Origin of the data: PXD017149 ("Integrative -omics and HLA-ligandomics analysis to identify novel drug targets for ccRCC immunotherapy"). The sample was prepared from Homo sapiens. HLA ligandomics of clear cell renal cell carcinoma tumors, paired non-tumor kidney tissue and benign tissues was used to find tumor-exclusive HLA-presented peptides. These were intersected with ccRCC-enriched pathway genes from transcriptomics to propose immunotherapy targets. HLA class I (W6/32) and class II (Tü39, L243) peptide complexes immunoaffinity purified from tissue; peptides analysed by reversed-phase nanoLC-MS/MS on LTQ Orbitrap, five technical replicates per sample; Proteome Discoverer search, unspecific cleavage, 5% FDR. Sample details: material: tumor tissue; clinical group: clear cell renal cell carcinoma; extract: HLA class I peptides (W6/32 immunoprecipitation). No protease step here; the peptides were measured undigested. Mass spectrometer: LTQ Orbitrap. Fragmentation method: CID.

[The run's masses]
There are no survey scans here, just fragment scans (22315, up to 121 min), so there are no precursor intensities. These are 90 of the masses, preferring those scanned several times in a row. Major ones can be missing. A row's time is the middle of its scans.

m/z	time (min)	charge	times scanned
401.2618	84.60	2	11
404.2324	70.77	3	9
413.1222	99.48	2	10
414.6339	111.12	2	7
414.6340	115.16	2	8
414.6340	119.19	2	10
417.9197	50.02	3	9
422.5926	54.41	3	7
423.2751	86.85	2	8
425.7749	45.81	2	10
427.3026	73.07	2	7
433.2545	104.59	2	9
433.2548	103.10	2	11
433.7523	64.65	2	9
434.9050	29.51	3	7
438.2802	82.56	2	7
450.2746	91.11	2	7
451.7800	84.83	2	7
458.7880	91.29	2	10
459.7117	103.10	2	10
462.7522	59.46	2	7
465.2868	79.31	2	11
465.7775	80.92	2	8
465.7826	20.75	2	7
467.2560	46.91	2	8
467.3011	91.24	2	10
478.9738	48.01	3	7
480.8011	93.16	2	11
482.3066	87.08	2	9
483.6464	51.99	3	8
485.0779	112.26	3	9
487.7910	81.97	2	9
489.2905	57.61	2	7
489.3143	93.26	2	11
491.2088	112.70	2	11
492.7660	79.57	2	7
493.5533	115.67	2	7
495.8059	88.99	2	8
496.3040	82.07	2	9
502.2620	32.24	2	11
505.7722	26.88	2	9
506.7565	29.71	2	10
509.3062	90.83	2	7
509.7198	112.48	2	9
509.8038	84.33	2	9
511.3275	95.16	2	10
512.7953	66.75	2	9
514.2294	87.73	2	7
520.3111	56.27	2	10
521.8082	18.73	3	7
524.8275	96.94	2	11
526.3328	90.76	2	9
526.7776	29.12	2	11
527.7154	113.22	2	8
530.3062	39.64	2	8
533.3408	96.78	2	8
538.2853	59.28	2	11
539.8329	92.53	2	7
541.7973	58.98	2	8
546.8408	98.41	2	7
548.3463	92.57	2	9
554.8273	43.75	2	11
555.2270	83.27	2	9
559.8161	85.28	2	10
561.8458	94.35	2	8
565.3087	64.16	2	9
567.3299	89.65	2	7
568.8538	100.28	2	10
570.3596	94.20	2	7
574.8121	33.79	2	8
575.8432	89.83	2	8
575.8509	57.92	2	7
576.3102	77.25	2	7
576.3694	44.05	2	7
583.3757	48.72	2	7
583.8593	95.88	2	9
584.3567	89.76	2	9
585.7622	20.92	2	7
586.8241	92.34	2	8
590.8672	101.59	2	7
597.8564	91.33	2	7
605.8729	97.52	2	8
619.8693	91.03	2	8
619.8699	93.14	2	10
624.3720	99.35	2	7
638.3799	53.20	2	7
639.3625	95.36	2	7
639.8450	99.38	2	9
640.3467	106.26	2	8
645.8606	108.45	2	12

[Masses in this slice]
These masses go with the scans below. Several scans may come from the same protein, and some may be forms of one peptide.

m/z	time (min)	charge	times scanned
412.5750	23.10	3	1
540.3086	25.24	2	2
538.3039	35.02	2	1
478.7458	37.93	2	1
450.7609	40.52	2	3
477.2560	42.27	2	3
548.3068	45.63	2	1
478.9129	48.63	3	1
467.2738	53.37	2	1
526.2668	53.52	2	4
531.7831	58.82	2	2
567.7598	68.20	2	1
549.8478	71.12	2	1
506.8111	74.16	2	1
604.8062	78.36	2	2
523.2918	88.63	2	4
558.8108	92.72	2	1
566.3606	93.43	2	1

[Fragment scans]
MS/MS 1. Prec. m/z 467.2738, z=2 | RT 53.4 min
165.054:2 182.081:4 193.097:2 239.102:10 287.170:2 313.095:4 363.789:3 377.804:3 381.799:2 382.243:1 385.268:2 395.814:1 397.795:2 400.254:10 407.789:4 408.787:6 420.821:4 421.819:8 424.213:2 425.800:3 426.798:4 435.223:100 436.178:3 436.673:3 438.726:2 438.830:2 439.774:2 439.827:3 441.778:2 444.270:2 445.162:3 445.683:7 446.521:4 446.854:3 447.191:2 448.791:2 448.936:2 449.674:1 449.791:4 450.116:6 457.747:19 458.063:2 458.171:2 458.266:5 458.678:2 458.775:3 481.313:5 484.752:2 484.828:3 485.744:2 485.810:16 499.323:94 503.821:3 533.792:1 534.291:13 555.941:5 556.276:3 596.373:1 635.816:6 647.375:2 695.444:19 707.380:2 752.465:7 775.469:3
Candidates, best first: {"ASKLVPVGY": "99%"}
From: Elongation factor 1-delta (EEF1D, P29692)
Peaks accounted for: [(182.081, "y1+"), (239.102, "y2+"), (435.223, "y4+"), (534.291, "y5+"), (647.375, "y6+"), (775.469, "y7+"), (287.170, "b3+"), (400.254, "b4+"), (499.323, "b5+"), (596.373, "b6+"), (695.444, "b7+"), (752.465, "b8+"), (382.243, "b4-H2O+"), (481.313, "b5-H2O+"), (458.266, "precursor-H2O++")]

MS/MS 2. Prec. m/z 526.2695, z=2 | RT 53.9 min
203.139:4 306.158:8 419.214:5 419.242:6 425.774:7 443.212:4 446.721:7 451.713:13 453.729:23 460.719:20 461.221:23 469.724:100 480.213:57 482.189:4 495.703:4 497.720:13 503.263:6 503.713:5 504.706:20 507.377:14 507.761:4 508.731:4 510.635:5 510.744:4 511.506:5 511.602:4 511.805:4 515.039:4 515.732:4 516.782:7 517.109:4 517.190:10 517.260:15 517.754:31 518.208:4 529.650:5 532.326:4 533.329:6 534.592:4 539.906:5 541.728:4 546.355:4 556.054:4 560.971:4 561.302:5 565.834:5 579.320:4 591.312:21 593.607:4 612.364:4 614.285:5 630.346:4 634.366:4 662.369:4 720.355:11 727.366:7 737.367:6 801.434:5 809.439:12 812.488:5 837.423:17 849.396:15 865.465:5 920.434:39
Candidates, best first: {"GEKYIEEAL": "98%"}
From: Antiviral innate immune response effector IFIT1 (IFIT1, P09914) (or a close relative)
Peaks accounted for: [(203.139, "y2+"), (461.221, "y4+"), (737.367, "y6+"), (865.465, "y7+"), (591.312, "b5+"), (720.355, "b6+"), (849.396, "b7+"), (920.434, "b8+"), (460.719, "b8++"), (443.212, "y4-H2O+"), (451.713, "b8-H2O++"), (517.260, "precursor-H2O++"), (517.754, "precursor-NH3++")]

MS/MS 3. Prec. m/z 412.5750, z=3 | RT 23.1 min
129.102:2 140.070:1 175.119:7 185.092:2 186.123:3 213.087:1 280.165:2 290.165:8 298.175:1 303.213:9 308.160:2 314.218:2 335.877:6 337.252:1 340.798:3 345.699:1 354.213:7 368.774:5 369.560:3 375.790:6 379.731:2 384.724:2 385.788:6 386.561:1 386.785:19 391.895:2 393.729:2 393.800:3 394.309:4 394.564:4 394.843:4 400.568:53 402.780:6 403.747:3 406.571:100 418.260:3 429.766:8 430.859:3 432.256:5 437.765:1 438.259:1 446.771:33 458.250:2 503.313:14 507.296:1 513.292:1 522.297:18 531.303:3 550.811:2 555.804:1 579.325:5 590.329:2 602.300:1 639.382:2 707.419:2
Candidates, best first: {"ETIGKKFEKR": "99%"}
From: X-ray repair cross-complementing protein 5 (XRCC5, P13010)
Peaks accounted for: [(175.119, "y1+"), (303.213, "y2+"), (432.256, "y3+"), (579.325, "y4+"), (290.165, "y4++"), (707.419, "y5+"), (354.213, "y5++"), (418.260, "y6++"), (446.771, "y7++"), (503.313, "y8++"), (335.877, "y8+++"), (369.560, "y9+++"), (531.303, "b9++"), (345.699, "y5-NH3++"), (437.765, "y7-H2O++"), (438.259, "y7-NH3++"), (213.087, "b2-H2O+"), (639.382, "b6-H2O+"), (393.729, "b7-H2O++"), (458.250, "b8-H2O++"), (522.297, "b9-H2O++"), (406.571, "precursor-H2O+++"), (186.123, "internal GK"), (314.218, "internal GKK")]

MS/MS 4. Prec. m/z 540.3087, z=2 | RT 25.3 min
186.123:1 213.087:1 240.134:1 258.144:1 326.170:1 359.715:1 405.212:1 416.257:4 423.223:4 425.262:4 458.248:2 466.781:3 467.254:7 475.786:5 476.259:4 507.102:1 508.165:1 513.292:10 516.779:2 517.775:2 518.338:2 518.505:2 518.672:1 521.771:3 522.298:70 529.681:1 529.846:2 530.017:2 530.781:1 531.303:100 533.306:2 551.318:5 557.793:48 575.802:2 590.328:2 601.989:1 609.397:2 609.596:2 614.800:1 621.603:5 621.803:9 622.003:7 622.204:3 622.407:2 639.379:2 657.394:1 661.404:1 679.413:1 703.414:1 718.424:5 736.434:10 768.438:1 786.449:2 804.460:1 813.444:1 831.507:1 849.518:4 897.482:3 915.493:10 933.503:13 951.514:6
Relative to scan 3, the neutral mass is about 156.10 Da lighter. Shifted by that mass, divided by the ion's charge: that scan's y4+ to 423.223 (y3+ here), y5+ to 551.318 (y4+ here), y8++ to 425.262 (y7++ here).
Candidates, best first: {"ETIGKKFEK": "99%"}
From: X-ray repair cross-complementing protein 5 (XRCC5, P13010)
Peaks accounted for: [(423.223, "y3+"), (551.318, "y4+"), (679.413, "y5+"), (736.434, "y6+"), (849.518, "y7+"), (425.262, "y7++"), (475.786, "y8++"), (657.394, "b6+"), (804.460, "b7+"), (933.503, "b8+"), (467.254, "b8++"), (258.144, "y2-H2O+"), (405.212, "y3-H2O+"), (533.306, "y4-H2O+"), (661.404, "y5-H2O+"), (718.424, "y6-H2O+"), (359.715, "y6-H2O++"), (831.507, "y7-H2O+"), (416.257, "y7-H2O++"), (466.781, "y8-H2O++"), (213.087, "b2-H2O+"), (326.170, "b3-H2O+"), (639.379, "b6-H2O+"), (786.449, "b7-H2O+"), (915.493, "b8-H2O+"), (458.248, "b8-H2O++"), (531.303, "precursor-H2O++"), (186.123, "internal GK")]

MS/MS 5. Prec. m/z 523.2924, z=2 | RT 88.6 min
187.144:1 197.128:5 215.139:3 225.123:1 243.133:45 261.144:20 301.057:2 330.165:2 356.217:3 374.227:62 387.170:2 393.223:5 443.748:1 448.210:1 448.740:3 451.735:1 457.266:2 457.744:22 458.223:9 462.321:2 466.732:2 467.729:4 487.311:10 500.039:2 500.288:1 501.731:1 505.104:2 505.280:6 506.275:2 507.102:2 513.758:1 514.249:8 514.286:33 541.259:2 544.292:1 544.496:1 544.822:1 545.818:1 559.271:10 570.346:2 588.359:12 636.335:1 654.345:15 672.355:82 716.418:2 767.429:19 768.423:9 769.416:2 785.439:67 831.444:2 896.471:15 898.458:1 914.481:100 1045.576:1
Candidates, best first: {"ISEQTLLEL": "99%"}
From: Protein FAM171B (FAM171B, Q6P995)
Peaks accounted for: [(261.144, "y2+"), (374.227, "y3+"), (487.311, "y4+"), (588.359, "y5+"), (716.418, "y6+"), (330.165, "b3+"), (458.223, "b4+"), (559.271, "b5+"), (672.355, "b6+"), (785.439, "b7+"), (914.481, "b8+"), (243.133, "y2-H2O+"), (356.217, "y3-H2O+"), (570.346, "y5-H2O+"), (541.259, "b5-H2O+"), (654.345, "b6-H2O+"), (767.429, "b7-H2O+"), (896.471, "b8-H2O+"), (514.286, "precursor-H2O++"), (1045.576, "precursor+"), (187.144, "internal TL-CO"), (197.128, "internal TL-H2O"), (215.139, "internal TL"), (457.266, "internal TLLE")]

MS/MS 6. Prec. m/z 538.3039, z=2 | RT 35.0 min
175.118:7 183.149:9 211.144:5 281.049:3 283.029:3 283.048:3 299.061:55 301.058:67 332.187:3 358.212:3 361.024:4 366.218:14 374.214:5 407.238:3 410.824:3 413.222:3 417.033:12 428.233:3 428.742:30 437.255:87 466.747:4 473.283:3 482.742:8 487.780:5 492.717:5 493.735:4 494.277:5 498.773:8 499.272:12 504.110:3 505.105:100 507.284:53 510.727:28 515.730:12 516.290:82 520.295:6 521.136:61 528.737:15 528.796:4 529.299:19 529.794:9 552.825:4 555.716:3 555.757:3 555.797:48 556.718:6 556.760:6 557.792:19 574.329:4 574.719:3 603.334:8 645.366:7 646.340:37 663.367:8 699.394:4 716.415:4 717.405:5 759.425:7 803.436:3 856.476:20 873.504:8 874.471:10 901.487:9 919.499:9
Candidates, best first: {"TTPIFANRR": "95%"}
From: A-kinase anchor protein 13 (AKAP13, Q12802)
Peaks accounted for: [(175.118, "y1+"), (663.367, "y5+"), (332.187, "y5++"), (873.504, "y7+"), (437.255, "y7++"), (487.780, "y8++"), (901.487, "b8+"), (428.233, "y3-NH3+"), (499.272, "y4-NH3+"), (646.340, "y5-NH3+"), (759.425, "y6-NH3+"), (856.476, "y7-NH3+"), (428.742, "y7-NH3++"), (529.299, "precursor-H2O++"), (529.794, "precursor-NH3++"), (358.212, "internal PIF"), (699.394, "internal PIFANR")]

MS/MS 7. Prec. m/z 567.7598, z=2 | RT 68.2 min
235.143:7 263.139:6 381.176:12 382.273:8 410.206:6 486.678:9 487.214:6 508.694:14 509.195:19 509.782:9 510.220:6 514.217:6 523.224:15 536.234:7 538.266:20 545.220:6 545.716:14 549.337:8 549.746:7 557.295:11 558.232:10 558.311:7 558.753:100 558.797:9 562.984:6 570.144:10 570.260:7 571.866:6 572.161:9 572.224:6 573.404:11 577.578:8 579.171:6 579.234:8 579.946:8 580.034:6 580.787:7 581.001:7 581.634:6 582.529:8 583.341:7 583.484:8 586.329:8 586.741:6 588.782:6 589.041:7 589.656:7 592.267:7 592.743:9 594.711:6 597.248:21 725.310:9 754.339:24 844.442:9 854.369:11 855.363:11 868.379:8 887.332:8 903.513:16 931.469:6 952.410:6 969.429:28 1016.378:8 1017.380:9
Candidates, best first: {"YVFQSENTF": "99%"}
From: Suppressor of fused homolog (SUFU, Q9UMX1)
Peaks accounted for: [(381.176, "y3+"), (510.220, "y4+"), (597.248, "y5+"), (725.310, "y6+"), (263.139, "b2+"), (410.206, "b3+"), (538.266, "b4+"), (754.339, "b6+"), (868.379, "b7+"), (969.429, "b8+"), (579.234, "y5-H2O+"), (854.369, "y7-H2O+"), (952.410, "b8-NH3+"), (235.143, "a2+"), (558.753, "precursor-H2O++")]

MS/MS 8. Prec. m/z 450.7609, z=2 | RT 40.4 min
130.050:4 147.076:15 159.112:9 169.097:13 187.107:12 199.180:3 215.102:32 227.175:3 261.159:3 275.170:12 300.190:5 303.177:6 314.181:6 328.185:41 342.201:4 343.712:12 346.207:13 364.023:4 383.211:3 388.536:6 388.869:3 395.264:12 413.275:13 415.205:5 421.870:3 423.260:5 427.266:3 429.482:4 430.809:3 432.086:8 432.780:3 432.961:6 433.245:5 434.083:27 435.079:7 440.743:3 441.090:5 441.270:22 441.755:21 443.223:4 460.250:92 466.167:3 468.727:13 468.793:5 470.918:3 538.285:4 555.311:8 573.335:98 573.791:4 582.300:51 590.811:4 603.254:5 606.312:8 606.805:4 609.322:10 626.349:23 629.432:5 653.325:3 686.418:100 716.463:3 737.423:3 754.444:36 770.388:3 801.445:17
Candidates, best first: {"VDIINAKQ": "95%"}
From: Triosephosphate isomerase (TPI1, P60174)
Peaks accounted for: [(147.076, "y1+"), (275.170, "y2+"), (346.207, "y3+"), (460.250, "y4+"), (573.335, "y5+"), (686.418, "y6+"), (343.712, "y6++"), (801.445, "y7+"), (215.102, "b2+"), (328.185, "b3+"), (441.270, "b4+"), (555.311, "b5+"), (626.349, "b6+"), (754.444, "b7+"), (130.050, "y1-NH3+"), (443.223, "y4-NH3+"), (423.260, "b4-H2O+"), (538.285, "b5-NH3+"), (609.322, "b6-NH3+"), (737.423, "b7-NH3+"), (187.107, "a2+"), (300.190, "a3+"), (413.275, "a4+"), (441.755, "precursor-H2O++"), (199.180, "internal II-CO"), (227.175, "internal II"), (314.181, "internal NAK"), (342.201, "internal DII"), (427.266, "internal INAK")]

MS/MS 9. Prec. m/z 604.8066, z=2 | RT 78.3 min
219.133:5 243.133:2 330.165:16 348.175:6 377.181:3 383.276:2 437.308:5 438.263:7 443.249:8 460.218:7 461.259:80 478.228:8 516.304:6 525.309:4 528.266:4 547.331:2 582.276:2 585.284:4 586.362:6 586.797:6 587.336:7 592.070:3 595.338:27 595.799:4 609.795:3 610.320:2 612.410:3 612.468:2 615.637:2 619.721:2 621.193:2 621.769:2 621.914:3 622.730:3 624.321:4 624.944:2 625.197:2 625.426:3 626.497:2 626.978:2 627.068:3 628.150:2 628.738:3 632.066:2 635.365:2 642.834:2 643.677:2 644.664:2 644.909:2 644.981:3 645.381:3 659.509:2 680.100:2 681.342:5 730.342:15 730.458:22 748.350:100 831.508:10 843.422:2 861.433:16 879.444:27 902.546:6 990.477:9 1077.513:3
Candidates, best first: {"VETPTGYIESL": "99%"}
From: Nucleosome assembly protein 1-like 1 (NAP1L1, P55209)
Peaks accounted for: [(219.133, "y2+"), (348.175, "y3+"), (461.259, "y4+"), (624.321, "y5+"), (681.342, "y6+"), (879.444, "y8+"), (330.165, "b3+"), (528.266, "b5+"), (585.284, "b6+"), (748.350, "b7+"), (861.433, "b8+"), (990.477, "b9+"), (1077.513, "b10+"), (443.249, "y4-H2O+"), (730.342, "b7-H2O+"), (843.422, "b8-H2O+"), (595.799, "precursor-H2O++"), (243.133, "internal IE")]

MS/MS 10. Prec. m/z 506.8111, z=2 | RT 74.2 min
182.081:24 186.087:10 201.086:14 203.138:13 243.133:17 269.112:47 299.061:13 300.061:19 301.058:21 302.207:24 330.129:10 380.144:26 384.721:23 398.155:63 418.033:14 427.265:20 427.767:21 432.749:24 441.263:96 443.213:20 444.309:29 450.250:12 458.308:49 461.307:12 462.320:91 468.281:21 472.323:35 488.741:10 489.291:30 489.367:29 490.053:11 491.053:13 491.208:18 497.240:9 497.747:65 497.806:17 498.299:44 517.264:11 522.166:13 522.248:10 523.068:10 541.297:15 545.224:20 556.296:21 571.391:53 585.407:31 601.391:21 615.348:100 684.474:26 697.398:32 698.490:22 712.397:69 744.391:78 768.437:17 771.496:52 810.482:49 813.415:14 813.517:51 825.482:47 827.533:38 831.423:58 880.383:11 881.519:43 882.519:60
Candidates, best first: {"GQELLRIAL": "99%"}
From: Alpha-ketoglutarate-dependent dioxygenase alkB homolog 4 (ALKBH4, Q9NXW9)
Peaks accounted for: [(203.138, "y2+"), (472.323, "y4+"), (585.407, "y5+"), (698.490, "y6+"), (827.533, "y7+"), (186.087, "b2+"), (541.297, "b5+"), (697.398, "b6+"), (810.482, "b7+"), (881.519, "b8+"), (441.263, "b8++"), (432.749, "b8-NH3++"), (497.806, "precursor-H2O++"), (498.299, "precursor-NH3++")]

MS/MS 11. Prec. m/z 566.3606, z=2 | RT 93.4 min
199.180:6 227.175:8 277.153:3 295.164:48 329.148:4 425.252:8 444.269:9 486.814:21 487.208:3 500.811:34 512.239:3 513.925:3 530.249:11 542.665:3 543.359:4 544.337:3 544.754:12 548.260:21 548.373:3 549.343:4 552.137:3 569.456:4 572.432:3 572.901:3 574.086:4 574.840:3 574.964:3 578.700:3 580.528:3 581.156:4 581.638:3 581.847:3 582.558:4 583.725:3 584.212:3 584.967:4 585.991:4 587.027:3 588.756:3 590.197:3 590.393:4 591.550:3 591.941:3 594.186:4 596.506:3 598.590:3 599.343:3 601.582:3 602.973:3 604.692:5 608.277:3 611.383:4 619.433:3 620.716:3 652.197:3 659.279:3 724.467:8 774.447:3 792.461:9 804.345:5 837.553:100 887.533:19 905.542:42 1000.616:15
Candidates, best first: {"ILLDRLLYL": "99%"}
From: Methyltransferase-like protein 25B (METTL25B, Q96FB5)
Peaks accounted for: [(295.164, "y2+"), (792.461, "y6+"), (905.542, "y7+"), (227.175, "b2+"), (611.383, "b5+"), (724.467, "b6+"), (837.553, "b7+"), (1000.616, "b8+"), (500.811, "b8++"), (277.153, "y2-H2O+"), (774.447, "y6-H2O+"), (887.533, "y7-H2O+"), (444.269, "y7-H2O++"), (199.180, "a2+")]

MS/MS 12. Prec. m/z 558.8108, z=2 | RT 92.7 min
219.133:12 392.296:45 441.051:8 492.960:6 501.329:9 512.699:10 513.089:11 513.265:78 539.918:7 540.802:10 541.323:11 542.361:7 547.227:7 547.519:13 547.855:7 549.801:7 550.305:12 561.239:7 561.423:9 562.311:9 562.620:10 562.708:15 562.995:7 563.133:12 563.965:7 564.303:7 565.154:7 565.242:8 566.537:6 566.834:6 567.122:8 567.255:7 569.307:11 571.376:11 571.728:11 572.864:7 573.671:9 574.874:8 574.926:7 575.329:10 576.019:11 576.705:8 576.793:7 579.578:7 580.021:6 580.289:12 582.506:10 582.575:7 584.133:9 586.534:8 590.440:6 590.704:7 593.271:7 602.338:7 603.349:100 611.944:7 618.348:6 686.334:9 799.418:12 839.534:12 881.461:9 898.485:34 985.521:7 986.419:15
Candidates, best first: {"TELLDNIVSL": "90%"}
From: Protein phosphatase 1 regulatory subunit 3B (PPP1R3B, Q86XI6)
Peaks accounted for: [(219.133, "y2+"), (686.334, "b6+"), (799.418, "b7+"), (898.485, "b8+"), (985.521, "b9+"), (881.461, "b8-NH3+"), (549.801, "precursor-H2O++")]

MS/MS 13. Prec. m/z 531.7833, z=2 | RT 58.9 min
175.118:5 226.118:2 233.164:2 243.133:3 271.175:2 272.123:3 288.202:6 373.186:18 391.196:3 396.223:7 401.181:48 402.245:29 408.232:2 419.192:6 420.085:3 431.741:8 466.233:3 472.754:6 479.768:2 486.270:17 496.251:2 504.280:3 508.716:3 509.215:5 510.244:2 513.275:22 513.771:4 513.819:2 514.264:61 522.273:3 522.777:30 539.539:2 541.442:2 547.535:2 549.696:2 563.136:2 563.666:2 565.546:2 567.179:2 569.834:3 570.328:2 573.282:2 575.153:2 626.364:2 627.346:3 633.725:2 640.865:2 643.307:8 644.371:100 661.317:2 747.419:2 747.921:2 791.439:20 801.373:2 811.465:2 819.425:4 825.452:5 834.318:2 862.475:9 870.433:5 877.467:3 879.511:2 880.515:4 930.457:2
Candidates, best first: {"EAAFIENLR": "99%"}
From: Unconventional myosin-Ic (MYO1C, O00159)
Peaks accounted for: [(175.118, "y1+"), (288.202, "y2+"), (402.245, "y3+"), (644.371, "y5+"), (791.439, "y6+"), (396.223, "y6++"), (862.475, "y7+"), (431.741, "y7++"), (272.123, "b3+"), (419.192, "b4+"), (661.317, "b6+"), (271.175, "y2-NH3+"), (513.275, "y4-H2O+"), (626.364, "y5-H2O+"), (627.346, "y5-NH3+"), (401.181, "b4-H2O+"), (514.264, "b5-H2O+"), (643.307, "b6-H2O+"), (870.433, "b8-H2O+"), (391.196, "a4+"), (522.777, "precursor-H2O++"), (243.133, "internal IE")]

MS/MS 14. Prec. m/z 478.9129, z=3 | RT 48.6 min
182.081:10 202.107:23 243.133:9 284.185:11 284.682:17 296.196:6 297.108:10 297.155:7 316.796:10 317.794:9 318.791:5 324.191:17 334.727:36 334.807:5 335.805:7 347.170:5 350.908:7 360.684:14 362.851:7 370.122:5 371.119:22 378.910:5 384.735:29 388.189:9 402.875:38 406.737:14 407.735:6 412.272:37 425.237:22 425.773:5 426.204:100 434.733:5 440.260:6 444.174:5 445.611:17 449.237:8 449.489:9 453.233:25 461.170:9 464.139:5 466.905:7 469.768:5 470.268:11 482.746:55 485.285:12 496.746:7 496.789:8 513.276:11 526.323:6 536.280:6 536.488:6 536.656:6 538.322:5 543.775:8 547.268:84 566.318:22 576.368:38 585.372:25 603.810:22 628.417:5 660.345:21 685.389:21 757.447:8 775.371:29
Candidates, best first: no confident match

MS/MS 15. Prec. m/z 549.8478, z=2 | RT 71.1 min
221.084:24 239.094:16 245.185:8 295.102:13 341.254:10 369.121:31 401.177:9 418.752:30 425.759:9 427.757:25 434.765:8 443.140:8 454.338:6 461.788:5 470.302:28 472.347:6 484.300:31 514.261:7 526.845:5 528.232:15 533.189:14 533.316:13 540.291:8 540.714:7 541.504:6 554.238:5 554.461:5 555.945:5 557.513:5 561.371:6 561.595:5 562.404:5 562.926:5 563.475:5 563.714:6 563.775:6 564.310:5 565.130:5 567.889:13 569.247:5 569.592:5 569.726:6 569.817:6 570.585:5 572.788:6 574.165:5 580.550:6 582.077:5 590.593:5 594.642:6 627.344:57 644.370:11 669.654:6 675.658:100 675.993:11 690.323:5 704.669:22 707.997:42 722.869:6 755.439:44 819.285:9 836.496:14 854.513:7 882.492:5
Candidates, best first: {"REDLIKVLL": "98%"}
From: Patatin-like phospholipase domain-containing protein 4 (PNPLA4, P41247)
Peaks accounted for: [(245.185, "y2+"), (472.347, "y4+"), (401.177, "b3+"), (514.261, "b4+"), (627.344, "b5+"), (755.439, "b6+"), (854.513, "b7+"), (427.757, "b7++"), (484.300, "b8++"), (454.338, "y4-H2O+"), (836.496, "b7-H2O+"), (418.752, "b7-H2O++"), (341.254, "internal IKV")]

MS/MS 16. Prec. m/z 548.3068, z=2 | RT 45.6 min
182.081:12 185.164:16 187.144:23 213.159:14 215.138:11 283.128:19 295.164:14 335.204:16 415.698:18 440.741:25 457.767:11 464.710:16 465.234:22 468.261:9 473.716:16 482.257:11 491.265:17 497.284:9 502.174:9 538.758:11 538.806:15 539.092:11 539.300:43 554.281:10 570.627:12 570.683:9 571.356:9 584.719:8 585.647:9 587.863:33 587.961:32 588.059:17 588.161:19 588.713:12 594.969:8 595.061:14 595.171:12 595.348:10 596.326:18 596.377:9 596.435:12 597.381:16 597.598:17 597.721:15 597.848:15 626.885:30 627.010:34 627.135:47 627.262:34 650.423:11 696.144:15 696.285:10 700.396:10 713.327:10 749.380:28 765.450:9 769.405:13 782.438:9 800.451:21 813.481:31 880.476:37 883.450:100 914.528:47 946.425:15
Candidates, best first: {"VINSKASLTY": "99%"}
From: Exosome complex exonuclease RRP44 (DIS3, Q9Y2L1)
Peaks accounted for: [(182.081, "y1+"), (283.128, "y2+"), (554.281, "y5+"), (769.405, "y7+"), (883.450, "y8+"), (213.159, "b2+"), (700.396, "b7+"), (813.481, "b8+"), (914.528, "b9+"), (457.767, "b9++"), (465.234, "y4-H2O+"), (185.164, "a2+"), (539.300, "precursor-H2O++")]

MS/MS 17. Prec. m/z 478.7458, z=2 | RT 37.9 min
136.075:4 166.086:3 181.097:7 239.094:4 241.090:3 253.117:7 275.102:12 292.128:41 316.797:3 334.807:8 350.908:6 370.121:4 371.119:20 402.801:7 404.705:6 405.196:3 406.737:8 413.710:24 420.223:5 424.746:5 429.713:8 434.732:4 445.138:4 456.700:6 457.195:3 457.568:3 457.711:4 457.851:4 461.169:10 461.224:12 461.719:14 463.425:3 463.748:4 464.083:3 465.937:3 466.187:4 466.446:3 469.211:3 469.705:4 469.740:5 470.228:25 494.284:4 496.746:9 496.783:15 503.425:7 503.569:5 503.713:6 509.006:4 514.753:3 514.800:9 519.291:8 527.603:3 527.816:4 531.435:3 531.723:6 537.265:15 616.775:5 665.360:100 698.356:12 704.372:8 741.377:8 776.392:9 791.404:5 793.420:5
Candidates, best first: {"YQKVGQSF": "99%"}
From: Sorting nexin-18 (SNX18, Q96RF0)
Peaks accounted for: [(166.086, "y1+"), (253.117, "y2+"), (537.265, "y5+"), (665.360, "y6+"), (793.420, "y7+"), (292.128, "b2+"), (420.223, "b3+"), (519.291, "b4+"), (704.372, "b6+"), (791.404, "b7+"), (776.392, "y7-NH3+"), (275.102, "b2-NH3+"), (469.740, "precursor-H2O++"), (470.228, "precursor-NH3++"), (136.075, "imm Y")]

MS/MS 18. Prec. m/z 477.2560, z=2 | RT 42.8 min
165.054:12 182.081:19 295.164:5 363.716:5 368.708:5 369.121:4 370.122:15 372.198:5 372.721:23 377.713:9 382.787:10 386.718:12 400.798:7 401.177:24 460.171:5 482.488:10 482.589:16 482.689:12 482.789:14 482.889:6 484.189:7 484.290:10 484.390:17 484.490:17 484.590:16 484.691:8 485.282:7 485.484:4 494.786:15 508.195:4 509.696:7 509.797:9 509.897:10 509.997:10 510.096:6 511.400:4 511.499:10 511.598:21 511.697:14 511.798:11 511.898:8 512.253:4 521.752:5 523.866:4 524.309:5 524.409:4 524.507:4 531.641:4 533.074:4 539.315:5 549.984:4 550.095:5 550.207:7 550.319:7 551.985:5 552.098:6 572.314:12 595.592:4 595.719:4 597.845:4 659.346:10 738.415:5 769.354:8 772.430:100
Candidates, best first: {"SQRISSIY": "99%"}
From: Structural maintenance of chromosomes protein 1A (SMC1A, Q14683)
Peaks accounted for: [(182.081, "y1+"), (295.164, "y2+"), (738.415, "y6+"), (372.198, "b3+"), (485.282, "b4+"), (572.314, "b5+"), (659.346, "b6+"), (772.430, "b7+"), (386.718, "b7++"), (377.713, "b7-H2O++")]

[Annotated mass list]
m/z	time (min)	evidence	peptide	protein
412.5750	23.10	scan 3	ETIGKKFEKR	XRCC5
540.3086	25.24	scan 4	ETIGKKFEK	XRCC5
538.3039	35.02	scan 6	TTPIFANRR	AKAP13
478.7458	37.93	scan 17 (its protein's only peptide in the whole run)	YQKVGQSF	SNX18 (rests on one peptide)
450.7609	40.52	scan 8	VDIINAKQ	TPI1
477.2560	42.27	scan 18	SQRISSIY	SMC1A
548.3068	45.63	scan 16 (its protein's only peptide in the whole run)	VINSKASLTY	DIS3 (rests on one peptide)
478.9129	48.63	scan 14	unknown	-
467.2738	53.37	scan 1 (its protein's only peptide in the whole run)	ASKLVPVGY	EEF1D (rests on one peptide)
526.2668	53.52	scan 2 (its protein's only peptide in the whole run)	GEKYIEEAL	IFIT1 (or a close relative) (rests on one peptide)
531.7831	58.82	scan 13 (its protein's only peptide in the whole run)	EAAFIENLR	MYO1C (rests on one peptide)
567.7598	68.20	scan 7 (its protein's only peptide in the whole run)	YVFQSENTF	SUFU (rests on one peptide)
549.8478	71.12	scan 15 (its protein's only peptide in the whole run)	REDLIKVLL	PNPLA4 (rests on one peptide)
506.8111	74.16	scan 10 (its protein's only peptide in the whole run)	GQELLRIAL	ALKBH4 (rests on one peptide)
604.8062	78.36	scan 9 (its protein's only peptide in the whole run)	VETPTGYIESL	NAP1L1 (rests on one peptide)
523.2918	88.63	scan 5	ISEQTLLEL	FAM171B
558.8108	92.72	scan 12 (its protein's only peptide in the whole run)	TELLDNIVSL	PPP1R3B (rests on one peptide)
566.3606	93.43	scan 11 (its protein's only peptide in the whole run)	ILLDRLLYL	METTL25B (rests on one peptide)

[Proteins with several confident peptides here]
- Scans 3 and 4: 2 peptides of X-ray repair cross-complementing protein 5 (XRCC5, P13010). These scans cover residues 121-130 of its 732 residues.